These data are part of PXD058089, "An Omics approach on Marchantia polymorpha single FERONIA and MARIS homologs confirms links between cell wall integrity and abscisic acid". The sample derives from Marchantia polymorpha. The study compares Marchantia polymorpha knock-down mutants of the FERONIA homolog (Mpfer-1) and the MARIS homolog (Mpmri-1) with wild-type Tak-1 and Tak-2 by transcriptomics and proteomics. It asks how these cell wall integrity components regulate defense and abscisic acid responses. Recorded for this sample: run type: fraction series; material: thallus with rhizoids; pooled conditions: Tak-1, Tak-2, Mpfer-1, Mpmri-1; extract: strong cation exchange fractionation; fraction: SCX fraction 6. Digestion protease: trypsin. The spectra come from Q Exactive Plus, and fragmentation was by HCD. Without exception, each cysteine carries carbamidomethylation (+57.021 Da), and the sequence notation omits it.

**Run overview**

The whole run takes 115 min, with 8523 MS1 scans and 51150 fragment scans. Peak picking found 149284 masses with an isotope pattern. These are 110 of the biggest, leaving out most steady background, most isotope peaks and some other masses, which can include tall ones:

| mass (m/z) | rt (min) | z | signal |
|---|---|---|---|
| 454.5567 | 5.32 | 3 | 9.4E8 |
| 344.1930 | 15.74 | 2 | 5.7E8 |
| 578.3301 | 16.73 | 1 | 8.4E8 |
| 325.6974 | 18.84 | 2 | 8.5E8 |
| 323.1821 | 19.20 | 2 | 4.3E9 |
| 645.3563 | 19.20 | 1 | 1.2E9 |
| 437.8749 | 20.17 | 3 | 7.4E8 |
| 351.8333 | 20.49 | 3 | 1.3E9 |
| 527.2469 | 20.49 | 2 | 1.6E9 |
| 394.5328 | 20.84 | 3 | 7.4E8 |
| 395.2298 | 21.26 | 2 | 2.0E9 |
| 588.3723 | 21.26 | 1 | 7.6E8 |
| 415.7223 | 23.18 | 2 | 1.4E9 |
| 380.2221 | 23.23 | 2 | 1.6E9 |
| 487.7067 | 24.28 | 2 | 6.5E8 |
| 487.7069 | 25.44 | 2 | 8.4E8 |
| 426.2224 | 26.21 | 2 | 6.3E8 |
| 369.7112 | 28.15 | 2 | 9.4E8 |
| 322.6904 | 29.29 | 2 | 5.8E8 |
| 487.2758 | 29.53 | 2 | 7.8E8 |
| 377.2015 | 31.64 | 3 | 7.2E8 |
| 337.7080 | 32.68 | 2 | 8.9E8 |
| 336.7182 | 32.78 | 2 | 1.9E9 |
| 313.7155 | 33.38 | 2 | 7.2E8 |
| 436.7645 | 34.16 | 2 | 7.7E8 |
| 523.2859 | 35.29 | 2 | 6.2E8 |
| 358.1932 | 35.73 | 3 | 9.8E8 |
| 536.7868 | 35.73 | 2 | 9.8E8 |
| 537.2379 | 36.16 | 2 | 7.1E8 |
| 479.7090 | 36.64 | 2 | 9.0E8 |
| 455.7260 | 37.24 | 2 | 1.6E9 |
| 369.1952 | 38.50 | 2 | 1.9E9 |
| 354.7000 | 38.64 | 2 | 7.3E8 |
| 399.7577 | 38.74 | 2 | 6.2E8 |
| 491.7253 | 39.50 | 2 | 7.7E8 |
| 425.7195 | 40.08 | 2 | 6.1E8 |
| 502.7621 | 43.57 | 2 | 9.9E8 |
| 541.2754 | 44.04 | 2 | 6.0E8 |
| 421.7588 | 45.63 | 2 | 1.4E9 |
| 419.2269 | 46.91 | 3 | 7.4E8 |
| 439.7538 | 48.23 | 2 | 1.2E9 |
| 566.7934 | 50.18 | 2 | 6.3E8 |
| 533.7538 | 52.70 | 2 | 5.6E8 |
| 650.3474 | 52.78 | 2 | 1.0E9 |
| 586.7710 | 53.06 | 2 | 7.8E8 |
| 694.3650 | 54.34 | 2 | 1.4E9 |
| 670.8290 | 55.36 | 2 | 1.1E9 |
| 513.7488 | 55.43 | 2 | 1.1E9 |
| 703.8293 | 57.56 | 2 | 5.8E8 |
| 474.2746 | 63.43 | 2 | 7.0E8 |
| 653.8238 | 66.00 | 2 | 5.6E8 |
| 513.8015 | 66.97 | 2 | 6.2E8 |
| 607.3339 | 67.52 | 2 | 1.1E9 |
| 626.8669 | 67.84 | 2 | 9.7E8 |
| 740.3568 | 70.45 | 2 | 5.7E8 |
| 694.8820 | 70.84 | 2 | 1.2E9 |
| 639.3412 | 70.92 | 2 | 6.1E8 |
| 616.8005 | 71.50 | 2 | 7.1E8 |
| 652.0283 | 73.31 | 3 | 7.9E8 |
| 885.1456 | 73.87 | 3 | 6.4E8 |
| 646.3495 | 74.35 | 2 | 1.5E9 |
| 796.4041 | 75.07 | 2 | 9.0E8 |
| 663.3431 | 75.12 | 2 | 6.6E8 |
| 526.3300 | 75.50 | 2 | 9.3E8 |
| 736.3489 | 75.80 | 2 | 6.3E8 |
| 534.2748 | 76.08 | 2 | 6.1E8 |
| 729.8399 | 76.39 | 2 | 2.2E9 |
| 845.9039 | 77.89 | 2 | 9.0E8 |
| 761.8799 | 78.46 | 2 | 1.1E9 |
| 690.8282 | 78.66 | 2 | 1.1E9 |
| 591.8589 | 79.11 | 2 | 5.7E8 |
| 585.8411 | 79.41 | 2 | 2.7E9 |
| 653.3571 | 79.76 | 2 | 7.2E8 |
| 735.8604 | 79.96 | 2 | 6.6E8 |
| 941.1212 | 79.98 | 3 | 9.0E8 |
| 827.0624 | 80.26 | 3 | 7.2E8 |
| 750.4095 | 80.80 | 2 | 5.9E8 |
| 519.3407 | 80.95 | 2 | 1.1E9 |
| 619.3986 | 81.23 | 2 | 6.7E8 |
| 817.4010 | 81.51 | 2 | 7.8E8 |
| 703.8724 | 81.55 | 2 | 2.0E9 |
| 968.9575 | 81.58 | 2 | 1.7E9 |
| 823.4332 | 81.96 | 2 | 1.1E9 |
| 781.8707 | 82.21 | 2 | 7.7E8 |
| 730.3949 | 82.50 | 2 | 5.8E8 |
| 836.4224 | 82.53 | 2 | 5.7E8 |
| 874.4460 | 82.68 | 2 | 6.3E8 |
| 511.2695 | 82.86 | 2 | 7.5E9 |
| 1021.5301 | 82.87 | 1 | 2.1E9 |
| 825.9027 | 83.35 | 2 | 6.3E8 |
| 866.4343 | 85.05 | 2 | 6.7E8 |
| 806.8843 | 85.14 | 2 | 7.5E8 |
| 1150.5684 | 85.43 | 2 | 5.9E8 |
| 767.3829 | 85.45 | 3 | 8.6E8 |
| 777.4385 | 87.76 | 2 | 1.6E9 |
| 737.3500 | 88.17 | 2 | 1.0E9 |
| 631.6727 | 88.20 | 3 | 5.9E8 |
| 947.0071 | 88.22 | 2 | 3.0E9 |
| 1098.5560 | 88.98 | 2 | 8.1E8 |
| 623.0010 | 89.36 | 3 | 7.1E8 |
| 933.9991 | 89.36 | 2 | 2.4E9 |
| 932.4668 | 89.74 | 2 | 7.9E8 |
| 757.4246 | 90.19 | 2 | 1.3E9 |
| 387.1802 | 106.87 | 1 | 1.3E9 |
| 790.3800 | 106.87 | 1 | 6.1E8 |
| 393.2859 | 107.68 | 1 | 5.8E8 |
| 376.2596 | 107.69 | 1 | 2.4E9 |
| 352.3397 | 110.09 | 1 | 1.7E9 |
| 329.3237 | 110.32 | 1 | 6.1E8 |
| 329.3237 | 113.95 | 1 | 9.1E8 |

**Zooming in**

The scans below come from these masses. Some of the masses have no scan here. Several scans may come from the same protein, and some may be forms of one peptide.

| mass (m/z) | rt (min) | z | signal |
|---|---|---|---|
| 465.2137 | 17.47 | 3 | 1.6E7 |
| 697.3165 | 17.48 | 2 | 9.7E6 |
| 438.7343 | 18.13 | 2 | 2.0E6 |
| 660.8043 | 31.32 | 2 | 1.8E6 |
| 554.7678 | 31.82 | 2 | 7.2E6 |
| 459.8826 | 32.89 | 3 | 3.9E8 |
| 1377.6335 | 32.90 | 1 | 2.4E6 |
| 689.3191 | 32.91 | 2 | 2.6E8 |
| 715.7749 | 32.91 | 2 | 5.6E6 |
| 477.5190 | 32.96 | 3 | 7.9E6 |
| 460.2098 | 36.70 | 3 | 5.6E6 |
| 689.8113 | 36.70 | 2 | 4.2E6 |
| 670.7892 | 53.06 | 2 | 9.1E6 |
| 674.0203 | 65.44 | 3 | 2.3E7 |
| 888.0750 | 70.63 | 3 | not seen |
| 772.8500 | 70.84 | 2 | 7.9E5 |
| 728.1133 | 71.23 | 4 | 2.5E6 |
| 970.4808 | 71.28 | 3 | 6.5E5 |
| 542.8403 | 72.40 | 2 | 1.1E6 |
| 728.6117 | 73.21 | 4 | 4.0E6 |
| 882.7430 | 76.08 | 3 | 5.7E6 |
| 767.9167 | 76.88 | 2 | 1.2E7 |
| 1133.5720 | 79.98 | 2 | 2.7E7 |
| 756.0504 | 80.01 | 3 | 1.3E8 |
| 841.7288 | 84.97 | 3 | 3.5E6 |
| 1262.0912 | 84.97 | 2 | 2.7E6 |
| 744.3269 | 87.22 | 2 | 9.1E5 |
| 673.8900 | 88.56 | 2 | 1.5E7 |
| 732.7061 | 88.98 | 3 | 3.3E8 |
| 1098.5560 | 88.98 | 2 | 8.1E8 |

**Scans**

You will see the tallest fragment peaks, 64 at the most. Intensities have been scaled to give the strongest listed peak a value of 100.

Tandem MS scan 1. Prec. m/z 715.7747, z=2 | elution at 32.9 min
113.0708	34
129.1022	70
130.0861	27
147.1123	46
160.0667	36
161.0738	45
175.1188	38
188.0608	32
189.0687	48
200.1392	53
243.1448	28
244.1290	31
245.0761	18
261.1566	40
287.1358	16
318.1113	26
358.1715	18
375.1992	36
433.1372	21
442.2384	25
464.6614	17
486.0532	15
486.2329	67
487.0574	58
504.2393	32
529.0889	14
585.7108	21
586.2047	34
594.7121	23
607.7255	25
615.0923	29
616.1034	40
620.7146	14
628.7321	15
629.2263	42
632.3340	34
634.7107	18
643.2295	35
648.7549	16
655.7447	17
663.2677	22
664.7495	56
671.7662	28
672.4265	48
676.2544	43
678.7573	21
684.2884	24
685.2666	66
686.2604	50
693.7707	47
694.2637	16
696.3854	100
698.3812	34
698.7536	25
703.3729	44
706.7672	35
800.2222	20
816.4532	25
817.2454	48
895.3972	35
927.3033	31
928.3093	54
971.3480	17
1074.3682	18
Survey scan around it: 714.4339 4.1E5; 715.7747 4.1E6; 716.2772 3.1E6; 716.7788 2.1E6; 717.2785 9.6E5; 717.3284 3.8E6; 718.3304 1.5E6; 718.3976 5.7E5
Matched peaks: y1-H2O (129.1022), y1-NH3 (130.0861), y1 (147.1123), a2 (161.0738), b2 (189.0687), y2-H2O (243.1448), y2-NH3 (244.1290), y2 (261.1566), b3 (318.1113), y3-NH3 (358.1715), y3 (375.1992), b4 (433.1372), y4-H2O (486.2329), y4 (504.2393), b5 (615.0923), y5 (632.3340), y11-NH3 2+ (678.7573), y6 (703.3729), precursor-H2O 2+ (706.7672), y7 (816.4532), b8 (927.3033)
Candidate: GMEDELAKENNK with an iron(III) ion in place of three protons (+52.911 Da) (unlocalised) (0.90)
From: 33 kDa subunit of oxygen evolving system of photosystem II (AXG93_4295s1910, A0A176WD99)

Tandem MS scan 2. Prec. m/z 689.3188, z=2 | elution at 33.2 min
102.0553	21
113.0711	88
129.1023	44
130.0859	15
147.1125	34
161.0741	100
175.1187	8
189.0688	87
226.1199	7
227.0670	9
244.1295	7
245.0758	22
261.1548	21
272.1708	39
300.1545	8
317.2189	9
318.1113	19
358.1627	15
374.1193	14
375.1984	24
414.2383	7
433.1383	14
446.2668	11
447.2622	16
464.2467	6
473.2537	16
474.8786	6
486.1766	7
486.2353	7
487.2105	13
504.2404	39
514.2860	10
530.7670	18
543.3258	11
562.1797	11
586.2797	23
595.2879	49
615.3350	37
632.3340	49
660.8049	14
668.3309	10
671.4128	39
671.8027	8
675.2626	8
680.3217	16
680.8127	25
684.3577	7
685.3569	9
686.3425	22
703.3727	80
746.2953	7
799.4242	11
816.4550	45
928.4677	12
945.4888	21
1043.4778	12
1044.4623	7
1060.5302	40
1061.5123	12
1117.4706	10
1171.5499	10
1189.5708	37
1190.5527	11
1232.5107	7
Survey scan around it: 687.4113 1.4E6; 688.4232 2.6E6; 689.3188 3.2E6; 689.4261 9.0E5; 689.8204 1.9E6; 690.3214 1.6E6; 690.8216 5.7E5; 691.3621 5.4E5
Against scan 1, this peptide measures about 52.91 Da lighter. Recurring here: that scan's b4, y1, y2, y3, y4, y5, y6 and y7. Moved by the same mass: scan 1's b5 to 562.1797.
Matched peaks: imm(E) (102.0553), y1-H2O (129.1023), y1-NH3 (130.0859), y1 (147.1125), a2 (161.0741), b2 (189.0688), internal-ED-H2O (227.0670), y2-NH3 (244.1295), internal-ED (245.0758), y2 (261.1548), b3 (318.1113), internal-DEL (358.1627), internal-EDE (374.1193), y3 (375.1984), b4 (433.1383), y8-H2O 2+ (464.2467), y8 2+ (473.2537), y4-H2O (486.2353), y4-NH3 (487.2105), y4 (504.2404), y9 2+ (530.7670), b5 (562.1797), y10-H2O 2+ (586.2797), y10 2+ (595.2879), y5 (632.3340), y11 2+ (660.8049), b6 (675.2626), precursor-NH3 2+ (680.8127), y6-H2O (685.3569), y6-NH3 (686.3425), y6 (703.3727), b7 (746.2953), y7-NH3 (799.4242), y7 (816.4550), y8-NH3 (928.4677), y8 (945.4888), y9 (1060.5302), b10 (1117.4706), y10-H2O (1171.5499), y10 (1189.5708)
Candidate: GMEDELAKENNK (0.99)
From: 33 kDa subunit of oxygen evolving system of photosystem II (AXG93_4295s1910, A0A176WD99)

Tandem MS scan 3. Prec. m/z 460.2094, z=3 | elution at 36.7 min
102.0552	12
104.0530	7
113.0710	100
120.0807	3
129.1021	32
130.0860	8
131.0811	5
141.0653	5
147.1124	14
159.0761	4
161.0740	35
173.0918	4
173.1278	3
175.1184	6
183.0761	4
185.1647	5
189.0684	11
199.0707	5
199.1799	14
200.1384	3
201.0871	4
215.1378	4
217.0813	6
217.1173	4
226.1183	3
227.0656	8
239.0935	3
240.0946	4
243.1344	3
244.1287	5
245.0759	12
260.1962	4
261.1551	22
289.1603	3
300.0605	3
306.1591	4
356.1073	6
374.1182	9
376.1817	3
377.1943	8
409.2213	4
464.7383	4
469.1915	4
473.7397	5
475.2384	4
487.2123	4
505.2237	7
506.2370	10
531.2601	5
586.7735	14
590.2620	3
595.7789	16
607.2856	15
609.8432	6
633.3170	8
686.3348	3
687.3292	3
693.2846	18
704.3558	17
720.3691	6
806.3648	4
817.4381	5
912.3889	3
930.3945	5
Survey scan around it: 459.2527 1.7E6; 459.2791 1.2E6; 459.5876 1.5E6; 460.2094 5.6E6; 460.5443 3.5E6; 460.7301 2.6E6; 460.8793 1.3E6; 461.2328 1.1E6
Relative to scan 2, the neutral mass is about 0.98 Da heavier. Shared peaks include that scan's b2, y1 and y2. Moved by the same mass: scan 2's y3 to 376.1817, y4 to 505.2237, y5 to 633.3170, y6 to 704.3558, y7 to 817.4381.
Matched peaks: imm(E) (102.0552), imm(M) (104.0530), y1-H2O (129.1021), y1-NH3 (130.0860), y2 2+ (131.0811), y1 (147.1124), a2 (161.0740), b2 (189.0684), y2-NH3 (244.1287), y2 (261.1551), internal-EDE-H2O (356.1073), internal-EDE (374.1182), y3 (376.1817), y7 2+ (409.2213), y8-H2O 2+ (464.7383), y8 2+ (473.7397), y4-H2O (487.2123), y4 (505.2237), y9 2+ (531.2601), y10-H2O 2+ (586.7735), y10 2+ (595.7789), y5 (633.3170), y6-NH3 (687.3292), y6 (704.3558), y7 (817.4381)
Candidate: GMEDELAKEN[Deamidated]NK (0.98)
From: 33 kDa subunit of oxygen evolving system of photosystem II (AXG93_4295s1910, A0A176WD99)

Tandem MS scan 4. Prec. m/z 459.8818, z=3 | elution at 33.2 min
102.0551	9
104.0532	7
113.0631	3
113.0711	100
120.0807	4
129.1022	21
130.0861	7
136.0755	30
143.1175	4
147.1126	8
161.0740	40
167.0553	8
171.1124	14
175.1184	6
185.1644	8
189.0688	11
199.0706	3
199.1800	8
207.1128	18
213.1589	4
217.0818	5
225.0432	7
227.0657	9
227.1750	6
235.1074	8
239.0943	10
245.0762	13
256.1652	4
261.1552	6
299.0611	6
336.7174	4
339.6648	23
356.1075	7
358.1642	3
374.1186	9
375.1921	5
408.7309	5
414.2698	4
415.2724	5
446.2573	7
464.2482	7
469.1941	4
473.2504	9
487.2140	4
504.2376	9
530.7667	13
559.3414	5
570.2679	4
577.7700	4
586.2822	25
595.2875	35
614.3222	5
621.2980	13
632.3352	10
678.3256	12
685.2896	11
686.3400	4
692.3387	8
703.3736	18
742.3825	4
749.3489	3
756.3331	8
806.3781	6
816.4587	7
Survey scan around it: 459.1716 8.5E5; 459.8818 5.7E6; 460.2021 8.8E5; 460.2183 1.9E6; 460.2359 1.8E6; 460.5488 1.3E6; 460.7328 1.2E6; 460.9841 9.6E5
The same neutral mass as scan 2, in a different charge state and at about the same time. Recurring here: that scan's y2, y4, y5, y6, y7, y8 2+, y9 2+ and y10 2+.
Matched peaks: imm(E) (102.0551), imm(M) (104.0532), y1-H2O (129.1022), y1-NH3 (130.0861), y1 (147.1126), a2 (161.0740), b2 (189.0688), y2 (261.1552), internal-EDE-H2O (356.1075), internal-EDE (374.1186), y7 2+ (408.7309), y8-H2O 2+ (464.2482), y8 2+ (473.2504), y4-NH3 (487.2140), y4 (504.2376), y9 2+ (530.7667), y10-H2O 2+ (586.2822), y10 2+ (595.2875), y5-H2O (614.3222), y5 (632.3352), y6-NH3 (686.3400), y6 (703.3736), y7 (816.4587)
Candidate: GMEDELAKENNK (0.99)
From: 33 kDa subunit of oxygen evolving system of photosystem II (AXG93_4295s1910, A0A176WD99)

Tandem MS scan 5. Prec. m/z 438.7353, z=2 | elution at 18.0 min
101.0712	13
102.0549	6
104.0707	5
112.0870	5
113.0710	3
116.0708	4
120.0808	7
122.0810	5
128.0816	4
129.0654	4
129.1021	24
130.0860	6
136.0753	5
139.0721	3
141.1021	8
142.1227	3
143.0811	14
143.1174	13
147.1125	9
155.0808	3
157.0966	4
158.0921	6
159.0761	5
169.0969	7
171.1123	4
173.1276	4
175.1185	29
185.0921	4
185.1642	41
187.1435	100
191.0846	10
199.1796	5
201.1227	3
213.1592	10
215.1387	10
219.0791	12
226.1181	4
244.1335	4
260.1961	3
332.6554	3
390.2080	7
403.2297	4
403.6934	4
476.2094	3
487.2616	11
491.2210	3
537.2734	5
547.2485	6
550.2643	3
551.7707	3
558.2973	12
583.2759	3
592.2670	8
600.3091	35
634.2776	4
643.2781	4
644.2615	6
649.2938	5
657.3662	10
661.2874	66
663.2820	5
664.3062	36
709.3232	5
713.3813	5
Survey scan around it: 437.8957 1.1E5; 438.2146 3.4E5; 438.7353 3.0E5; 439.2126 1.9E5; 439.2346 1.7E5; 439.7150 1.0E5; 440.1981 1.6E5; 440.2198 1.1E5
Matched peaks: imm(E) (102.0549), imm(R-NH3) (112.0870), y1-NH3 (158.0921), y1 (175.1185), a2 (185.1642), b2 (213.1592), y5 2+ (332.6554), y3 (403.2297), y4 (550.2643), y5-CH4SO (600.3091), y5 (664.3062)
Candidate: VINM[Oxidation]VER (0.60)
From: beta-galactosidase (Mp_5g08290, A0AAF6BG74), if the peptide is right

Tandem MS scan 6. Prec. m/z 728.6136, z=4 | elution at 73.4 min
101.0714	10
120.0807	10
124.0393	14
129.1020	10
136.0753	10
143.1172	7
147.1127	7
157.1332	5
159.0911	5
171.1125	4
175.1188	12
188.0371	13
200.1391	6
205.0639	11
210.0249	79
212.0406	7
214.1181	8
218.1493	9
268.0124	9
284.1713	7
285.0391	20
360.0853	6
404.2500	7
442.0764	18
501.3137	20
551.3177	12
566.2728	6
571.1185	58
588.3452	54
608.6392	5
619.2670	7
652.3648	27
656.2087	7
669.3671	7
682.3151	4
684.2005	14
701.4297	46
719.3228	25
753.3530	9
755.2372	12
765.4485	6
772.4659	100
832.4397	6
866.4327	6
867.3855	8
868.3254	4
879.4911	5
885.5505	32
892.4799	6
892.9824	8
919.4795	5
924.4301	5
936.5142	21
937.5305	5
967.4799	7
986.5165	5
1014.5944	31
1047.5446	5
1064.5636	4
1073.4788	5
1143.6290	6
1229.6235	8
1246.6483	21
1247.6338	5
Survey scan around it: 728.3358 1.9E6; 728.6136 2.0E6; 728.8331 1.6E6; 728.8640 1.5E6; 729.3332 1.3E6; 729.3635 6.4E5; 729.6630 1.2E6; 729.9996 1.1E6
Matched peaks: imm(Q) (101.0714), imm(F) (120.0807), y1-H2O (129.1020), y1 (147.1127), y2-H2O (200.1391), b2 (205.0639), y2 (218.1493), y4 (404.2500), y5 (551.3177), y6 (652.3648), y7 (765.4485), b16 2+ (867.3855), y8 (879.4911), y9-NH3 (919.4795), y9 (936.5142), y10-NH3 (1047.5446), y10 (1064.5636), b20 2+ (1073.4788)
Candidate: GM[Oxidation]EDELAKENNKN[Deamidated]TAALQGNITFSVAK selected as M+1 (0.35); alternatively GM[Oxidation]EDELAKENN[Deamidated]KNTAALQGNITFSVAK selected as M+1 (0.20); alternatively GM[Oxidation]EDELAKEN[Deamidated]NKNTAALQGNITFSVAK selected as M+1 (0.20); alternatively GM[Oxidation]EDELAKENNKNTAALQGNITFSVAK selected as M+2 (0.10)
A deamidated peptide is hard to tell from a heavier isotope of the unmodified one.
From: 33 kDa subunit of oxygen evolving system of photosystem II (AXG93_4295s1910, A0A176WD99)

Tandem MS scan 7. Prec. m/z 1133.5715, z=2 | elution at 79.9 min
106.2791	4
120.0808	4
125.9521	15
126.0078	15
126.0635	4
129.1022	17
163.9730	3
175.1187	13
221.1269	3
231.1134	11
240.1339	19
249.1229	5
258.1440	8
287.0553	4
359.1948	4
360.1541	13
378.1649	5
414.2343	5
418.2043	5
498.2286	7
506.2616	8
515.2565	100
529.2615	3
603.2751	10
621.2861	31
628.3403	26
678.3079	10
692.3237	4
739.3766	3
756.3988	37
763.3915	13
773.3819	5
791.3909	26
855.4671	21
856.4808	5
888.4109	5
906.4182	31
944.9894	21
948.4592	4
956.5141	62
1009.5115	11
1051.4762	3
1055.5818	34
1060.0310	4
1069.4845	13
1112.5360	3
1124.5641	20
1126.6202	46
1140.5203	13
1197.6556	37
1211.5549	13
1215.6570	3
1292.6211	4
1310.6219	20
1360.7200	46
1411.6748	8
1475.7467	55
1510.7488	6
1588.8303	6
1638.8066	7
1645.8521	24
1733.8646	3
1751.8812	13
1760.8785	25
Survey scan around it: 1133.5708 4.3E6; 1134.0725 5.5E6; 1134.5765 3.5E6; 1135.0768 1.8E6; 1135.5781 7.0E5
Matched peaks: imm(F) (120.0808), y1 (175.1187), a2 (221.1269), b2-H2O (231.1134), internal-EK-H2O (240.1339), b2 (249.1229), internal-EK (258.1440), internal-TEK (359.1948), b3-H2O (360.1541), b3 (378.1649), internal-KDGI (414.2343), y4 (418.2043), y5-NH3 (498.2286), b4 (506.2616), y5 (515.2565), b5-H2O (603.2751), b5 (621.2861), y6 (628.3403), b6 (678.3079), y7-NH3 (739.3766), y7 (756.3988), b7-H2O (773.3819), b7 (791.3909), y8 (855.4671), b8-H2O (888.4109), b8 (906.4182), y18 2+ (944.9894), y9 (956.5141), y19 2+ (1009.5115), b9-H2O (1051.4762), y10 (1055.5818), y20 2+ (1060.0310), b9 (1069.4845), precursor-H2O 2+ (1124.5641), y11 (1126.6202), b10 (1140.5203), y12 (1197.6556), b11 (1211.5549), b12-H2O (1292.6211), b12 (1310.6219), y13 (1360.7200), b13 (1411.6748), y14 (1475.7467), b14 (1510.7488), y15 (1588.8303), b15 (1638.8066), y16 (1645.8521), b16-H2O (1733.8646), b16 (1751.8812), y17 (1760.8785)
Candidate: FTEKDGIDYAAVTVQLPGGER (0.99)
From: 33 kDa subunit of oxygen evolving system of photosystem II (AXG93_4295s1910, A0A176WD99)

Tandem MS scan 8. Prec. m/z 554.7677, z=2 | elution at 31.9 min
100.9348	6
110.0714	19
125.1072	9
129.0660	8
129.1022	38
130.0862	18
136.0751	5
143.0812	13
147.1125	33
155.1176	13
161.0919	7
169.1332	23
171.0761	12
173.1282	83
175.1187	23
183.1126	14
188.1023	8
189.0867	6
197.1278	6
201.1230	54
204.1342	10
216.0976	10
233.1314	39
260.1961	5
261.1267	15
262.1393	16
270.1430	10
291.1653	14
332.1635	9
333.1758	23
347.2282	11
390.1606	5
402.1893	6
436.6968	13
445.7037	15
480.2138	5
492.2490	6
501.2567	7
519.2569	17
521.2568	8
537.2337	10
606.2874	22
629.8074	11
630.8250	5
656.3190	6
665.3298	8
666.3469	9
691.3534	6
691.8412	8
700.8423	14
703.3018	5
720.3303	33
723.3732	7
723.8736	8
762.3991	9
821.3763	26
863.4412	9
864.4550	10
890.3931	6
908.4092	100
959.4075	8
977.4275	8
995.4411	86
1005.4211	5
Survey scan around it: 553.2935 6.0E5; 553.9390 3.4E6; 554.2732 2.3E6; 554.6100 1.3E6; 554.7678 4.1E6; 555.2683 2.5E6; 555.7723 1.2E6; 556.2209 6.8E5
Matched peaks: y1-H2O (129.1022), y1-NH3 (130.0862), y1 (147.1125), internal-ST-CO (161.0919), internal-ST-H2O (171.0761), a2 (173.1282), b2-H2O (183.1126), internal-TN-CO (188.1023), internal-ST (189.0867), b2 (201.1230), internal-TN (216.0976), y2 (262.1393), b3-H2O (270.1430), y3 (333.1758), internal-SSTN (390.1606), y7-H2O 2+ (402.1893), y8-H2O 2+ (445.7037), y4 (519.2569), y5 (606.2874), y6-NH3 (703.3018), y6 (720.3303), y7 (821.3763), y8-H2O (890.3931), y8 (908.4092), y9-H2O (977.4275), y9 (995.4411)
Candidate: LSSTNSWADK (0.99)
From: beta-galactosidase (Mp_5g08290, A0AAF6BG74)
Further peaks fit a co-eluting peptide: M[Oxidation]LAAGAEHTAAVTESGK (3+, m/z 553.94): y2 (204.1342), b2 (261.1267), y3 (291.1653), b3 (332.1635), y5 (521.2568), y8 (762.3991), y9 (863.4412)

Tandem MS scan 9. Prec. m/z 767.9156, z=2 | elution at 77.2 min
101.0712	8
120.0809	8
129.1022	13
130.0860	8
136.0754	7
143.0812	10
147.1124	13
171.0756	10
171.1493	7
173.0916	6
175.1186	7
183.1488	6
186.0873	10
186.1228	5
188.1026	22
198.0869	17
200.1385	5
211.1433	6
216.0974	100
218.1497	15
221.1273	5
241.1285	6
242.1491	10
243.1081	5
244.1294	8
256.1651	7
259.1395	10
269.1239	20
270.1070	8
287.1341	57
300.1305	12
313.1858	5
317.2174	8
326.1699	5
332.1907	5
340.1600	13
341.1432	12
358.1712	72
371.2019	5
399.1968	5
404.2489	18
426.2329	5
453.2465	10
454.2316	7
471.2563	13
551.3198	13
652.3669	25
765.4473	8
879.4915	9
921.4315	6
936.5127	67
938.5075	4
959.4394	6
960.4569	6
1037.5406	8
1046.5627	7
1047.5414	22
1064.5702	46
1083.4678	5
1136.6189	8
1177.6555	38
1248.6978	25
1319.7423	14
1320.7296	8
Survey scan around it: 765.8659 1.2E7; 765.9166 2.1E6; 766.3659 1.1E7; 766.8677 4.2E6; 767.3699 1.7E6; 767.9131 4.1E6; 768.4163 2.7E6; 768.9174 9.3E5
Matched peaks: imm(Q) (101.0712), imm(F) (120.0809), y1-H2O (129.1022), y1-NH3 (130.0860), internal-AA (143.0812), y1 (147.1124), internal-TA (173.0916), internal-QG (186.0873), a2 (188.1026), b2-H2O (198.0869), y2-H2O (200.1385), b2 (216.0974), y2 (218.1497), internal-LQ (242.1491), internal-TAA (244.1294), internal-AAL (256.1651), a3 (259.1395), b3-H2O (269.1239), b3-NH3 (270.1070), b3 (287.1341), internal-QGN (300.1305), internal-ALQ (313.1858), y3 (317.2174), b4-H2O (340.1600), b4-NH3 (341.1432), b4 (358.1712), y4 (404.2489), b5-H2O (453.2465), b5-NH3 (454.2316), b5 (471.2563), y5 (551.3198), y6 (652.3669), y7 (765.4473), y8 (879.4915), y9 (936.5127), y10-H2O (1046.5627), y10-NH3 (1047.5414), y10 (1064.5702), y11 (1177.6555), y12 (1248.6978)
Candidate: NTAALQGNITFSVAK (0.99)
From: 33 kDa subunit of oxygen evolving system of photosystem II (AXG93_4295s1910, A0A176WD99)

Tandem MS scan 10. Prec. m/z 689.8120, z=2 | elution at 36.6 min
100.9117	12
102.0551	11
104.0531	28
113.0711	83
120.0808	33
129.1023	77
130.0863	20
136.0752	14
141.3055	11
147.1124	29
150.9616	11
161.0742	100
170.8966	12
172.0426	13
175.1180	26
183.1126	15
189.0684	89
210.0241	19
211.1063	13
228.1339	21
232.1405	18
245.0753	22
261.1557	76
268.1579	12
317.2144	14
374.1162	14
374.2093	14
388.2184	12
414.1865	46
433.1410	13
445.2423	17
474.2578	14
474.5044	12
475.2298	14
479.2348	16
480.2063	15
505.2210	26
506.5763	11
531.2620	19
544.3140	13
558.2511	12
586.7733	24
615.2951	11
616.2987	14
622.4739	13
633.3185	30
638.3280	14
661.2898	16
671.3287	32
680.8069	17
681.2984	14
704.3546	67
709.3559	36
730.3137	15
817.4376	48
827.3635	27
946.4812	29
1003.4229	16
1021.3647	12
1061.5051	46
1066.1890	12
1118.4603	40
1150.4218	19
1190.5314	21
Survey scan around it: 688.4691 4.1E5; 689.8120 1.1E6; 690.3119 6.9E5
Same neutral mass as scan 3, at another charge and at about the same time. Recurring here: scan 3's b2, y1, y2, y4, y5, y6, y7 and y9 2+.
Matched peaks: imm(E) (102.0551), imm(M) (104.0531), y1-H2O (129.1023), y1-NH3 (130.0863), y1 (147.1124), a2 (161.0742), b2 (189.0684), internal-ED (245.0753), y2 (261.1557), internal-EDE (374.1162), b4 (433.1410), y4 (505.2210), y9 2+ (531.2620), y10-H2O 2+ (586.7733), y5 (633.3185), y11 2+ (661.2898), precursor-H2O 2+ (680.8069), precursor-NH3 2+ (681.2984), y6 (704.3546), y7 (817.4376), y8 (946.4812), y9 (1061.5051), b10 (1118.4603)
Candidate: GMEDELAKEN[Deamidated]NK (0.99)
From: 33 kDa subunit of oxygen evolving system of photosystem II (AXG93_4295s1910, A0A176WD99)

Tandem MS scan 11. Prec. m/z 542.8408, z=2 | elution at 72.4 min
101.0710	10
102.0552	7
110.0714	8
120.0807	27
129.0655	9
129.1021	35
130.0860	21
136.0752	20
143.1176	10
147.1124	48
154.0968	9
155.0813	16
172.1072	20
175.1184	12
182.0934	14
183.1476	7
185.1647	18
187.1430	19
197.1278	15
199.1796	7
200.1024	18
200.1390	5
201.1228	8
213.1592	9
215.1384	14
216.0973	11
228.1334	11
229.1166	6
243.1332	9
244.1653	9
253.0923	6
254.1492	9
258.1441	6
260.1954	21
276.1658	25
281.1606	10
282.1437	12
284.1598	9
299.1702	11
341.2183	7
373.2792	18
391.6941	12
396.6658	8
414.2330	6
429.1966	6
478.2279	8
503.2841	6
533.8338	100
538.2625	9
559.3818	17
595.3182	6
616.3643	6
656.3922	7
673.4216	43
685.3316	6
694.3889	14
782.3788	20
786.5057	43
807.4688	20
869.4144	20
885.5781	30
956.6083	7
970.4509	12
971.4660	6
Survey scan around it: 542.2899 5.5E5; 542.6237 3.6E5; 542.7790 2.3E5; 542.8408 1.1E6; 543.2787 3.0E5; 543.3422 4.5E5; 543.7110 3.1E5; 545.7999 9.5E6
Matched peaks: a1 (101.0710), y1-H2O (129.1021), y1-NH3 (130.0860), y1 (147.1124), a2 (172.1072), b2-H2O (182.0934), internal-VL-CO (185.1647), b2 (200.1024), internal-LN-CO (200.1390), internal-VL (213.1592), internal-LN (228.1334), y2 (260.1954), b3-H2O (281.1606), b3-NH3 (282.1437), b3 (299.1702), y3 (373.2792), internal-VLNS (414.2330), precursor-H2O 2+ (533.8338), y5 (559.3818), b6-H2O (595.3182), y6-NH3 (656.3922), y6 (673.4216), b7-H2O (694.3889), y7 (786.5057), b8-H2O (807.4688), y8 (885.5781), y9 (956.6083)
Candidate: QAVLNSVLLK (0.99)
From: Cohesin subunit SA-3 (AXG93_1154s1680, A0A176WT40)
Further peaks fit a co-eluting peptide: ITSPFFDTR (2+, m/z 542.28): y1 (175.1184), b2 (215.1384), y2 (276.1658), y4 (538.2625), y5 (685.3316), y6 (782.3788), y7 (869.4144)

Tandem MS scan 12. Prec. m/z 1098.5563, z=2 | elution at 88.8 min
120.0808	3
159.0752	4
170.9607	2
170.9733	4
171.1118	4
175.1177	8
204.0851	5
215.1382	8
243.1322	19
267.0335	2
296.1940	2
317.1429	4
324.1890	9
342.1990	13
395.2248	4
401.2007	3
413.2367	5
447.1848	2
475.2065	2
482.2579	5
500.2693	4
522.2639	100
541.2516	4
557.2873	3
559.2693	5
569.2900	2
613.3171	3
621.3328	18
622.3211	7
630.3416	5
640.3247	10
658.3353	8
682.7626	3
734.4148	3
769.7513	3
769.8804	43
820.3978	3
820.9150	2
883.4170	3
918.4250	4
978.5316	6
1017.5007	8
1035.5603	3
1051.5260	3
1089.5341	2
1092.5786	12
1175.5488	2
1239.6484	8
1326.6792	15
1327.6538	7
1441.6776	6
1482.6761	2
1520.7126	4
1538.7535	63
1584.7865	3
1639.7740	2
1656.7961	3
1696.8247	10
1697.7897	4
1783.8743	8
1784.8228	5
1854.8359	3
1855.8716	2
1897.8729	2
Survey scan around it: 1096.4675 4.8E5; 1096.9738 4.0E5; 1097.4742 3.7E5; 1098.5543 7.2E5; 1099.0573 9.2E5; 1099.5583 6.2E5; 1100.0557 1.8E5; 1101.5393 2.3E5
Matched peaks: imm(F) (120.0808), internal-AS (159.0752), internal-VA (171.1118), y1 (175.1177), a2 (215.1382), b2 (243.1322), internal-ASGT (317.1429), b3-H2O (324.1890), b3 (342.1990), b4-H2O (395.2248), b4 (413.2367), internal-PDSF (447.1848), b5-H2O (482.2579), b5 (500.2693), y4 (522.2639), b6 (557.2873), y5 (621.3328), a7 (630.3416), b7-H2O (640.3247), b7 (658.3353), y6 (734.4148), y14 2+ (769.8804), y15 2+ (820.3978), y17-H2O 2+ (883.4170), y8 (978.5316), y9 (1035.5603), precursor-H2O 2+ (1089.5341), y10 (1092.5786), y11 (1239.6484), y12 (1326.6792), y14 (1538.7535), b17-H2O (1656.7961), y16 (1696.8247), y17 (1783.8743)
Candidate: ELVASGTPDSFGGPFLVPSYR (0.99)
From: 33 kDa subunit of oxygen evolving system of photosystem II (AXG93_4295s1910, A0A176WD99)

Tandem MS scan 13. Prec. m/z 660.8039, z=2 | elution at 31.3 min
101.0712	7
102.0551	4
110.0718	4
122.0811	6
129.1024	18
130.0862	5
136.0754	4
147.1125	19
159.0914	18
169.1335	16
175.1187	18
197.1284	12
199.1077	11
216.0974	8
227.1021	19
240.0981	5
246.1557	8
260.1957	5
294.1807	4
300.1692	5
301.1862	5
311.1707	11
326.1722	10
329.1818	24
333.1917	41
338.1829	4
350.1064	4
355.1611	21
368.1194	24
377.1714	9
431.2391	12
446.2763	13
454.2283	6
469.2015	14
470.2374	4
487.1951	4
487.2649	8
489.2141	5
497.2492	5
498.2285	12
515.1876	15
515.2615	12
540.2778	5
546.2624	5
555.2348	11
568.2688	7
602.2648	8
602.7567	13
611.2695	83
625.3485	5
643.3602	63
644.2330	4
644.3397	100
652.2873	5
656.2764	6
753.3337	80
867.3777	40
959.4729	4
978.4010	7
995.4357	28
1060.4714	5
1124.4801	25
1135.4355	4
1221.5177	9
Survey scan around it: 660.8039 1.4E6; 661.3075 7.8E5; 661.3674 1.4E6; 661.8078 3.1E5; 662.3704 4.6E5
Matched peaks: imm(Q) (101.0712), imm(E) (102.0551), imm(Y) (136.0754), a2 (169.1335), y1 (175.1187), b2 (197.1284), internal-PT (199.1077), internal-PE (227.1021), b3 (326.1722), y2 (338.1829), internal-PEQ (355.1611), y6 2+ (377.1714), b4 (454.2283), internal-PEQN (469.2015), y8-H2O 2+ (489.2141), a5 (540.2778), y4 (555.2348), b5 (568.2688), y10-H2O 2+ (602.2648), y10-NH3 2+ (602.7567), y10 2+ (611.2695), precursor-NH3 2+ (652.2873), y5 (656.2764), y6 (753.3337), y7 (867.3777), y8-NH3 (978.4010), y8 (995.4357), y9 (1124.4801)
Candidate: VPEQNPTGCYR (0.99)
From: beta-galactosidase (Mp_5g08290, A0AAF6BG74)

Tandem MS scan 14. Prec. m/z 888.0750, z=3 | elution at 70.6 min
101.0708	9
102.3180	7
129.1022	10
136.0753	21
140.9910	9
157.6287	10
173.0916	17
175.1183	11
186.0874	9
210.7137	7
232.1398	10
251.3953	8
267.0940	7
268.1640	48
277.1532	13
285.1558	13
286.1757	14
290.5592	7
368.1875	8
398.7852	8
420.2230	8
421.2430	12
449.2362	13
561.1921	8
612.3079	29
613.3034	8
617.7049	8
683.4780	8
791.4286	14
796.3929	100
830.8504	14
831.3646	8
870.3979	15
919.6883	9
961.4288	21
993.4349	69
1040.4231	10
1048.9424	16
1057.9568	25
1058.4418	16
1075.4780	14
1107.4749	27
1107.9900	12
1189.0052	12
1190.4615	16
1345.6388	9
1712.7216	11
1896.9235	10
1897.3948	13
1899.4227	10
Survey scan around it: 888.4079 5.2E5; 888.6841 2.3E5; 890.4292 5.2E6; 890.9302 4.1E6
Matched peaks: imm(Q) (101.0708), imm(Y) (136.0753), b2 (173.0916), y1 (175.1183), y2 (232.1398), b3-H2O (268.1640), internal-LY (277.1532), b3 (286.1757), a4 (421.2430), b4 (449.2362), y6 (612.3079), y8 (796.3929), y15 2+ (830.8504), y18-CH4SO 2+ (961.4288), y18 2+ (993.4349), y19-H2O 2+ (1048.9424), y19 2+ (1057.9568)
Candidate: ATLYVEPIDSHQYM[Oxidation]SDPSPPGEGR (0.90)
From: beta-galactosidase (Mp_5g08290, A0AAF6BG74)

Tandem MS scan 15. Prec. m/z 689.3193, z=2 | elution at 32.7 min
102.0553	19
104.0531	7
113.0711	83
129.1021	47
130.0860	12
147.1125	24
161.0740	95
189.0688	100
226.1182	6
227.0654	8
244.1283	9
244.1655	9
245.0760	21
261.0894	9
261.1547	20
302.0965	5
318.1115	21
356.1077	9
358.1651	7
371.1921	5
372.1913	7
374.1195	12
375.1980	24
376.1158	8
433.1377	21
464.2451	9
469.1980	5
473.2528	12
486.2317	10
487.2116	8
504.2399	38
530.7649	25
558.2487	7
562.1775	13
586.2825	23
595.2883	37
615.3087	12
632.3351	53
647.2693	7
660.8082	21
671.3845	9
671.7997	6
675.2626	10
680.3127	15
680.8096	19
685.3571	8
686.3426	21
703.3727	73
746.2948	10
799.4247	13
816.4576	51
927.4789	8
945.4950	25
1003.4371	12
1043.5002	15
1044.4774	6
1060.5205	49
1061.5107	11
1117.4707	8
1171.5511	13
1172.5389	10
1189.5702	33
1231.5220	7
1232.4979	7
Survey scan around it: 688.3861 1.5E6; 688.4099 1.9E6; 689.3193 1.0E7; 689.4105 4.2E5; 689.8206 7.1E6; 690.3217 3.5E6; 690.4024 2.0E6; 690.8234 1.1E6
Same neutral mass as scan 4, in a different charge state. The peaks in common include that scan's y2, y4, y5, y6, y7, y8 2+, y9 2+ and y10 2+.
Matched peaks: imm(E) (102.0553), imm(M) (104.0531), y1-H2O (129.1021), y1-NH3 (130.0860), y1 (147.1125), a2 (161.0740), b2 (189.0688), internal-ED-H2O (227.0654), y2-NH3 (244.1283), internal-ED (245.0760), internal-ME (261.0894), y2 (261.1547), b3 (318.1115), internal-EDE-H2O (356.1077), internal-EDE (374.1195), y3 (375.1980), internal-MED (376.1158), b4 (433.1377), y8-H2O 2+ (464.2451), y8 2+ (473.2528), y4-H2O (486.2317), y4-NH3 (487.2116), y4 (504.2399), y9 2+ (530.7649), b5 (562.1775), y10-H2O 2+ (586.2825), y10 2+ (595.2883), y5-NH3 (615.3087), y5 (632.3351), a6 (647.2693), y11 2+ (660.8082), b6 (675.2626), precursor-H2O 2+ (680.3127), precursor-NH3 2+ (680.8096), y6-H2O (685.3571), y6-NH3 (686.3426), y6 (703.3727), b7 (746.2948), y7-NH3 (799.4247), y7 (816.4576), y8-H2O (927.4789), y8 (945.4950), b9 (1003.4371), y9-NH3 (1043.5002), y9 (1060.5205), b10 (1117.4707), y10-H2O (1171.5511), y10-NH3 (1172.5389), y10 (1189.5702), b11 (1231.5220)
Candidate: GMEDELAKENNK (0.99)
From: 33 kDa subunit of oxygen evolving system of photosystem II (AXG93_4295s1910, A0A176WD99)

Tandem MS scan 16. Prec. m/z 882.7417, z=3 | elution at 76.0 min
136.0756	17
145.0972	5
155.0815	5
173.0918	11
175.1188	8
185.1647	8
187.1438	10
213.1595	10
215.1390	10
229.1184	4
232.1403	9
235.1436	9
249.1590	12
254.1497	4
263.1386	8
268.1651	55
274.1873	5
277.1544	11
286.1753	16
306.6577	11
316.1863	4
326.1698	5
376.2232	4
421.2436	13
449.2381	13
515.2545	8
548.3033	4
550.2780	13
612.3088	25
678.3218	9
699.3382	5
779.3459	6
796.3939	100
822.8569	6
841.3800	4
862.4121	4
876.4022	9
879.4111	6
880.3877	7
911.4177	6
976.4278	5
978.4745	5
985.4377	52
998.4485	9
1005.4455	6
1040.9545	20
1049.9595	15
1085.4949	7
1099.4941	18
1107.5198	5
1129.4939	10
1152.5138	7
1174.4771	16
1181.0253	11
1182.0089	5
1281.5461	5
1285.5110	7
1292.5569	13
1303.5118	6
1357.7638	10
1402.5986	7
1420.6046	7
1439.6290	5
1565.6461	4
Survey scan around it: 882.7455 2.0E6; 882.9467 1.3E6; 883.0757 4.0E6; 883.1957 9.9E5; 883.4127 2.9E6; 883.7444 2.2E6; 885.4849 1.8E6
Compared with scan 14, this peptide measures about 16.00 Da lighter. Shared peaks include scan 14's b2, b3, b4, y1, y2, y6 and y8. Shifted by that mass, divided by the ion's charge: that scan's y15 2+ to 822.8569, y18 2+ to 985.4377, y19 2+ to 1049.9595.
Matched peaks: imm(Y) (136.0756), a2 (145.0972), b2-H2O (155.0815), b2 (173.0918), y1 (175.1188), internal-TL-CO (187.1438), internal-TL (215.1390), internal-VE (229.1184), y2 (232.1403), internal-YV-CO (235.1436), internal-LY-CO (249.1590), internal-YV (263.1386), b3-H2O (268.1651), internal-LY (277.1544), b3 (286.1753), y6 2+ (306.6577), internal-VEP (326.1698), internal-LYV (376.2232), a4 (421.2436), b4 (449.2381), y5 (515.2545), b5 (548.3033), y6 (612.3088), internal-PIDSHQ (678.3218), y7 (699.3382), y14 2+ (779.3459), y8 (796.3939), y15 2+ (822.8569), y9 (911.4177), y18-H2O 2+ (976.4278), y18 2+ (985.4377), y10 (998.4485), y19-H2O 2+ (1040.9545), y19 2+ (1049.9595), y20 2+ (1099.4941), y11 (1129.4939), y21 2+ (1181.0253), y12 (1292.5569), y13-H2O (1402.5986), y13 (1420.6046)
Candidate: ATLYVEPIDSHQYMSDPSPPGEGR (0.99)
From: beta-galactosidase (Mp_5g08290, A0AAF6BG74)

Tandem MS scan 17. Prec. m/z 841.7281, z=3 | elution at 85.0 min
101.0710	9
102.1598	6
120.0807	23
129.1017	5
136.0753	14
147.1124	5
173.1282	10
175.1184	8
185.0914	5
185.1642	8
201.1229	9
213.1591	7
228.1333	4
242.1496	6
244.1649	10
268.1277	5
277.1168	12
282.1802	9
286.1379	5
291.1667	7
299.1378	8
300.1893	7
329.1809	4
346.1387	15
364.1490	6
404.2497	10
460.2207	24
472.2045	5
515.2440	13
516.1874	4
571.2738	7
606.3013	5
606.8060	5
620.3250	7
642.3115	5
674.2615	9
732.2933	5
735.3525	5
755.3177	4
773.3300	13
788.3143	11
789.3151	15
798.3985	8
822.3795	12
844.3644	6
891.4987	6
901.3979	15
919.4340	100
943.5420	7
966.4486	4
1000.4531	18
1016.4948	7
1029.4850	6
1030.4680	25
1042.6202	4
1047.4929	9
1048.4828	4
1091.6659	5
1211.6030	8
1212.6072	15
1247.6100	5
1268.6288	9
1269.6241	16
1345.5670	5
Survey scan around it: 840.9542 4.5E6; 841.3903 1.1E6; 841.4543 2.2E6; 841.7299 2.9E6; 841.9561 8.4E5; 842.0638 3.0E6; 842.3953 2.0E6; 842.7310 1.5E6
Matched peaks: imm(Q) (101.0710), imm(F) (120.0807), y1-H2O (129.1017), y1 (147.1124), internal-SI-CO (173.1282), internal-PS (185.0914), internal-SI (201.1229), internal-VAG (228.1333), internal-IQ (242.1496), internal-PST-H2O (268.1277), internal-FE (277.1168), internal-PST (286.1379), y3 (291.1667), internal-SIQ (329.1809), internal-FES-H2O (346.1387), internal-FES (364.1490), y4 (404.2497), y9 2+ (460.2207), internal-PSTGE (472.2045), y10-H2O 2+ (515.2440), internal-PSTGEV (571.2738), y6 (620.3250), b7 (674.2615), y7 (735.3525), b8-H2O (755.3177), b8 (773.3300), y8 (822.3795), b9 (844.3644), y9 (919.4340), b11 (1000.4531), y10-H2O (1029.4850), y10-NH3 (1030.4680), y10 (1047.4929), y12 (1247.6100)
Candidate: SDPSTGEVAGVFESIQPSDTDLGSK (0.99)
From: 33 kDa subunit of oxygen evolving system of photosystem II (AXG93_4295s1910, A0A176WD99)

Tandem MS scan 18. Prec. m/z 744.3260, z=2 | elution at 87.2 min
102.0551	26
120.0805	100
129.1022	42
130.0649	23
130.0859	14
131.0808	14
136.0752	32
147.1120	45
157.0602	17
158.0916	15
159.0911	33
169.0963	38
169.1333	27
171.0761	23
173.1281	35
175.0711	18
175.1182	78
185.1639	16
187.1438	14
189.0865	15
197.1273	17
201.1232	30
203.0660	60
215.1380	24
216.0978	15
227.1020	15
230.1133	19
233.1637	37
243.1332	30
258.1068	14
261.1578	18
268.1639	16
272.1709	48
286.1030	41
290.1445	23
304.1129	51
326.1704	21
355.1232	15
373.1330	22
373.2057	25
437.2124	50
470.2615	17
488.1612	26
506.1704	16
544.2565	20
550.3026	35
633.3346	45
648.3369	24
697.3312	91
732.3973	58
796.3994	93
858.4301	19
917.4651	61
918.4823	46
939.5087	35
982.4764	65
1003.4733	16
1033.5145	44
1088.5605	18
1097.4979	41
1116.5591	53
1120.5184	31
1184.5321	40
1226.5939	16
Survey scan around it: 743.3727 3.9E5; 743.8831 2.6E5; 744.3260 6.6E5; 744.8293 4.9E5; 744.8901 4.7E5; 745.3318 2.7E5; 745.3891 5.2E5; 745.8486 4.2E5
Matched peaks: imm(F) (120.0805), y1-NH3 (158.0916), imm(W) (159.0911), internal-TS-H2O (171.0761), a2 (175.0711), y1 (175.1182), internal-TS (189.0865), b2 (203.0660), internal-IF-CO (233.1637), internal-IF (261.1578), b3-H2O (286.1030), y2 (290.1445), b3 (304.1129), b4-H2O (373.1330), y3 (437.2124), b5-H2O (488.1612), b5 (506.1704), y5-CH4SO (633.3346), y5 (697.3312), y6-CH4SO (732.3973), y6 (796.3994), y7-CH4SO (918.4823), y7 (982.4764), y8 (1097.4979), y9 (1184.5321)
Candidate: SDTSDWVM[Oxidation]IFDR (0.99)
From: beta-galactosidase (Mp_5g08290, A0AAF6BG74)

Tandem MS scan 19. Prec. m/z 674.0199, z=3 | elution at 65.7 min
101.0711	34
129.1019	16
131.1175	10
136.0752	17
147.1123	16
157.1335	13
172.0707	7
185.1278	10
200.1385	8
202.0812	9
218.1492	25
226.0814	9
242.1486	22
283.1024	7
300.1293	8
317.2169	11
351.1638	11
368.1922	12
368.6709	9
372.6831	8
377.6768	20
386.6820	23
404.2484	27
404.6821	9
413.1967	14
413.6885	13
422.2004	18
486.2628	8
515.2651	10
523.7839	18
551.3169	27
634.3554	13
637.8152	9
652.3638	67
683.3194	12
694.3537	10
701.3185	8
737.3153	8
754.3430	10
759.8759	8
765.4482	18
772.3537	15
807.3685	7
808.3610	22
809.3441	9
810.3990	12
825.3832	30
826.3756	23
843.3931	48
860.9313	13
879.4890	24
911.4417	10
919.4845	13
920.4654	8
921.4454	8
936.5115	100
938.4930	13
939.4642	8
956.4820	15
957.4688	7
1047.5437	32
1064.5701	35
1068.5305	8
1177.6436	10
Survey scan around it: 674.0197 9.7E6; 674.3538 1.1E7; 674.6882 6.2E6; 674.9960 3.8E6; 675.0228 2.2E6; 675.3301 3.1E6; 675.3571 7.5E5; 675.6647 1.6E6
Against scan 9, this peptide measures about 485.22 Da heavier. The peaks in common include that scan's y4, y5, y6, y7, y8, y9, y10 and y11. Shifted by that mass: that scan's b2 to 701.3185 (b6 here), b3 to 772.3537 (b7 here), b4 to 843.3931 (b8 here), b5 to 956.4820 (b9 here).
Matched peaks: imm(Q) (101.0711), y1-H2O (129.1019), y1 (147.1123), internal-AL-CO (157.1335), internal-GN (172.0707), internal-AL (185.1278), y2-H2O (200.1385), y2 (218.1492), b2-H2O (226.0814), internal-LQ (242.1486), internal-QGN (300.1293), y3 (317.2169), b6 2+ (351.1638), b7-H2O 2+ (377.6768), b7 2+ (386.6820), y4 (404.2484), b8-H2O 2+ (413.1967), b8-NH3 2+ (413.6885), b8 2+ (422.2004), y10-H2O 2+ (523.7839), y5 (551.3169), y6-H2O (634.3554), y6 (652.3638), b6 (701.3185), b7-H2O (754.3430), y7 (765.4482), b7 (772.3537), b8-H2O (825.3832), b8 (843.3931), y8 (879.4890), y9-NH3 (919.4845), y9 (936.5115), b9 (956.4820), y10-NH3 (1047.5437), y10 (1064.5701), y11 (1177.6436)
Candidate: ENNKNTAALQGNITFSVAK (0.99)
From: 33 kDa subunit of oxygen evolving system of photosystem II (AXG93_4295s1910, A0A176WD99)

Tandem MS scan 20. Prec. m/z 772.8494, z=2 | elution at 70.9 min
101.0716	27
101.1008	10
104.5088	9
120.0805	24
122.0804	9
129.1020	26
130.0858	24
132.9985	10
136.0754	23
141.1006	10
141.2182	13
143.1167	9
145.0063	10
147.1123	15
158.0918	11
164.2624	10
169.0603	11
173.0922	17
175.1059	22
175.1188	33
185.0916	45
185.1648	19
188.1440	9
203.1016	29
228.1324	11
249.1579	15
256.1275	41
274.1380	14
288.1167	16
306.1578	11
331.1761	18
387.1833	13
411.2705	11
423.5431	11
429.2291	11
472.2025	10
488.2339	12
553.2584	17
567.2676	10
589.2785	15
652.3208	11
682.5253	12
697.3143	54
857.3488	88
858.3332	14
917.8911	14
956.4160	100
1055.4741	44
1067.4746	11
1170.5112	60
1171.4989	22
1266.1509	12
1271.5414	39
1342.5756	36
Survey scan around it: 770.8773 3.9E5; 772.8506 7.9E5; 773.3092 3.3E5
Matched peaks: imm(Y) (136.0754), y1-NH3 (158.0918), internal-TA (173.0922), a2 (175.1059), y1 (175.1188), b2-H2O (185.0916), b2 (203.1016), b3-H2O (256.1275), b3 (274.1380), internal-ATD (288.1167), y2 (306.1578), internal-ATDV (387.1833), b5-H2O (472.2025), b6 (589.2785), y5 (697.3143), y6 (857.3488), y7 (956.4160), y8 (1055.4741), y9 (1170.5112), y10 (1271.5414), y11 (1342.5756)
Candidate: TTATDVVCPMYMR (0.99)
From: beta-galactosidase (Mp_5g08290, A0AAF6BG74)

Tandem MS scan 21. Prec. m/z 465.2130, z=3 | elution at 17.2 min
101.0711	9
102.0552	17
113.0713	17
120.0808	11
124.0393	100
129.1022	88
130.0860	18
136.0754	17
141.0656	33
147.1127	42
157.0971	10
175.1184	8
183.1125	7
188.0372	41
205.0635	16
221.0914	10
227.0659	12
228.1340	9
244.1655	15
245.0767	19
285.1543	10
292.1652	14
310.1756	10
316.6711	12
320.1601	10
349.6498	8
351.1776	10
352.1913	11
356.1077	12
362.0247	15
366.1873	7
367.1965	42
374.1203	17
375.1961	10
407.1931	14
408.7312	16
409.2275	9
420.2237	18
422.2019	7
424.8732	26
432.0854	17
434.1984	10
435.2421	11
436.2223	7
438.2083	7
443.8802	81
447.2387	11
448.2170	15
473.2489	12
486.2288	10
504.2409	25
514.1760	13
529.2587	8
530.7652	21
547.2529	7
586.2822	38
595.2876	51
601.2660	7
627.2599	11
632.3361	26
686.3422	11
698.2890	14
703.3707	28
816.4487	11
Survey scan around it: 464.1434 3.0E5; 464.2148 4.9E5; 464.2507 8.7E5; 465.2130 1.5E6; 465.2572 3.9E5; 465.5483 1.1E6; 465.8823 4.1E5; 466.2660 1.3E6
Relative to scan 15, the neutral mass is about 15.99 Da heavier. Shared peaks include that scan's y3, y4, y5, y6, y7, y8 2+, y9 2+ and y10 2+. Shifted by that mass: that scan's b2 to 205.0635.
Matched peaks: imm(E) (102.0552), y1-H2O (129.1022), y1-NH3 (130.0860), b2-CH4SO (141.0656), y1 (147.1127), b2 (205.0635), y5 2+ (316.6711), y6 2+ (352.1913), internal-EDE-H2O (356.1077), internal-EDE (374.1203), y3 (375.1961), y7 2+ (408.7312), precursor-CH4SO 3+ (443.8802), y8 2+ (473.2489), y4-H2O (486.2288), y4 (504.2409), b5-CH4SO (514.1760), y9 2+ (530.7652), y10-H2O 2+ (586.2822), y10 2+ (595.2876), b6-CH4SO (627.2599), y5 (632.3361), y6-NH3 (686.3422), y6 (703.3707), y7 (816.4487)
Candidate: GM[Oxidation]EDELAKENNK (0.99)
From: 33 kDa subunit of oxygen evolving system of photosystem II (AXG93_4295s1910, A0A176WD99)

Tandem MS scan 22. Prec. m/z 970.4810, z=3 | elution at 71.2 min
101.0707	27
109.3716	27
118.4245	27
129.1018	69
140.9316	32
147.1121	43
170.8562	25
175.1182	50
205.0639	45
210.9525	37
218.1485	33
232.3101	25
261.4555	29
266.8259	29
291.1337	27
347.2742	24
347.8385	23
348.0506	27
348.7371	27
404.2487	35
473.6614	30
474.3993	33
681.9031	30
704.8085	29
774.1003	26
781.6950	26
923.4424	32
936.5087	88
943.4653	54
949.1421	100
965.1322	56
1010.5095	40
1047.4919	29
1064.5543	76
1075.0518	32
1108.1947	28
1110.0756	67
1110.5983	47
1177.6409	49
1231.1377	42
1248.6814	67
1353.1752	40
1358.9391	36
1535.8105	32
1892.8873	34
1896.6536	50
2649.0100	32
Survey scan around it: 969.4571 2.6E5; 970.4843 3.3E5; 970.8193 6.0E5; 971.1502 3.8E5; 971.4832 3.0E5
Compared with scan 21, the neutral mass is about 1515.80 Da heavier. Shared peaks include scan 21's b2 and y1. Shifted by that mass, divided by the ion's charge: scan 21's y6 2+ to 1110.0756 (y21 2+ here), y8 2+ to 1231.1377 (y23 2+ here), y10 2+ to 1353.1752 (y25 2+ here).
Matched peaks: imm(Q) (101.0707), y1-H2O (129.1018), y1 (147.1121), b2 (205.0639), y2 (218.1485), y4 (404.2487), b17 2+ (923.4424), y9 (936.5087), precursor-CH4SO 3+ (949.1421), y19 2+ (1010.5095), y10 (1064.5543), y21 2+ (1110.0756), y11 (1177.6409), y23 2+ (1231.1377), y12 (1248.6814), y25 2+ (1353.1752)
Candidate: GM[Oxidation]EDELAKENNKNTAALQGNITFSVAK (0.90)
From: 33 kDa subunit of oxygen evolving system of photosystem II (AXG93_4295s1910, A0A176WD99)

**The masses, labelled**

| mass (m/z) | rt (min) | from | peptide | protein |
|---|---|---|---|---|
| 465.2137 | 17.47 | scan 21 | GM[Oxidation]EDELAKENNK | 33 kDa subunit of oxygen evolving system of photosystem II (A0A176WD99) |
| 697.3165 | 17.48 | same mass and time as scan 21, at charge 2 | GM[Oxidation]EDELAKENNK | 33 kDa subunit of oxygen evolving system of photosystem II (A0A176WD99) |
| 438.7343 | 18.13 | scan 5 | VINM[Oxidation]VER (uncertain) | beta-galactosidase (A0AAF6BG74), if the peptide is right |
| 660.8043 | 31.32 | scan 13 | VPEQNPTGCYR | beta-galactosidase (A0AAF6BG74) |
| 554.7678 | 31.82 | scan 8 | LSSTNSWADK | beta-galactosidase (A0AAF6BG74) |
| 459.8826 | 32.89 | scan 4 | GMEDELAKENNK | 33 kDa subunit of oxygen evolving system of photosystem II (A0A176WD99) |
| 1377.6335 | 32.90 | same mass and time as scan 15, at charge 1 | GMEDELAKENNK | 33 kDa subunit of oxygen evolving system of photosystem II (A0A176WD99) |
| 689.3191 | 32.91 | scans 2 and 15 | GMEDELAKENNK | 33 kDa subunit of oxygen evolving system of photosystem II (A0A176WD99) |
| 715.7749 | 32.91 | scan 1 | GMEDELAKENNK with an iron(III) ion in place of three protons (+52.911 Da) (unlocalised) | 33 kDa subunit of oxygen evolving system of photosystem II (A0A176WD99) |
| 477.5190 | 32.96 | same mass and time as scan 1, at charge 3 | GMEDELAKENNK with an iron(III) ion in place of three protons (+52.911 Da) (unlocalised) | 33 kDa subunit of oxygen evolving system of photosystem II (A0A176WD99) |
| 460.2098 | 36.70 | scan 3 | GMEDELAKEN[Deamidated]NK | 33 kDa subunit of oxygen evolving system of photosystem II (A0A176WD99) |
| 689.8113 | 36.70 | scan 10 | GMEDELAKEN[Deamidated]NK | 33 kDa subunit of oxygen evolving system of photosystem II (A0A176WD99) |
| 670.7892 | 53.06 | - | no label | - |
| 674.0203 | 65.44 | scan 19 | ENNKNTAALQGNITFSVAK | 33 kDa subunit of oxygen evolving system of photosystem II (A0A176WD99) |
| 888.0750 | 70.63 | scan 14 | ATLYVEPIDSHQYM[Oxidation]SDPSPPGEGR | beta-galactosidase (A0AAF6BG74) |
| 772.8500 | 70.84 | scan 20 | TTATDVVCPMYMR | beta-galactosidase (A0AAF6BG74) |
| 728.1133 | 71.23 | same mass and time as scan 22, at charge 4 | GM[Oxidation]EDELAKENNKNTAALQGNITFSVAK | 33 kDa subunit of oxygen evolving system of photosystem II (A0A176WD99) |
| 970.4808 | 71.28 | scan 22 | GM[Oxidation]EDELAKENNKNTAALQGNITFSVAK | 33 kDa subunit of oxygen evolving system of photosystem II (A0A176WD99) |
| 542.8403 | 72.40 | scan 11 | QAVLNSVLLK | Cohesin subunit SA-3 (A0A176WT40) |
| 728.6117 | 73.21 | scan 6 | GM[Oxidation]EDELAKENNKN[Deamidated]TAALQGNITFSVAK selected as M+1 (uncertain) | 33 kDa subunit of oxygen evolving system of photosystem II (A0A176WD99) |
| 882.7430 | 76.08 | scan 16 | ATLYVEPIDSHQYMSDPSPPGEGR | beta-galactosidase (A0AAF6BG74) |
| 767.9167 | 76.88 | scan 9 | NTAALQGNITFSVAK | 33 kDa subunit of oxygen evolving system of photosystem II (A0A176WD99) |
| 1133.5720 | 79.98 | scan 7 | FTEKDGIDYAAVTVQLPGGER | 33 kDa subunit of oxygen evolving system of photosystem II (A0A176WD99) |
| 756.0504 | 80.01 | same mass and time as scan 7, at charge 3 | FTEKDGIDYAAVTVQLPGGER | 33 kDa subunit of oxygen evolving system of photosystem II (A0A176WD99) |
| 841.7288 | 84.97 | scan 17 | SDPSTGEVAGVFESIQPSDTDLGSK | 33 kDa subunit of oxygen evolving system of photosystem II (A0A176WD99) |
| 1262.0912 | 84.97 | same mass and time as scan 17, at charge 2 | SDPSTGEVAGVFESIQPSDTDLGSK | 33 kDa subunit of oxygen evolving system of photosystem II (A0A176WD99) |
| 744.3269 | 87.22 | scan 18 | SDTSDWVM[Oxidation]IFDR | beta-galactosidase (A0AAF6BG74) |
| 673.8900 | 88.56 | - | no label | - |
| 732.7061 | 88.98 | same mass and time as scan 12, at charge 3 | ELVASGTPDSFGGPFLVPSYR | 33 kDa subunit of oxygen evolving system of photosystem II (A0A176WD99) |
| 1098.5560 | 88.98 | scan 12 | ELVASGTPDSFGGPFLVPSYR | 33 kDa subunit of oxygen evolving system of photosystem II (A0A176WD99) |

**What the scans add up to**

- Scans 1, 2, 3, 4, 6, 7, 9, 10, 12, 15, 17, 19, 21 and 22: 7 peptides of 33 kDa subunit of oxygen evolving system of photosystem II (AXG93_4295s1910, A0A176WD99). These scans cover residues 185-205, 214-234 and 262-313 of its 329 residues.
- Scans 8, 13, 14, 16, 18 and 20: 5 peptides of beta-galactosidase (Mp_5g08290, A0AAF6BG74). These scans cover residues 228-238, 634-646, 838-847, 892-903 and 977-1000 of its 1207 residues. Scan 5 may belong here too.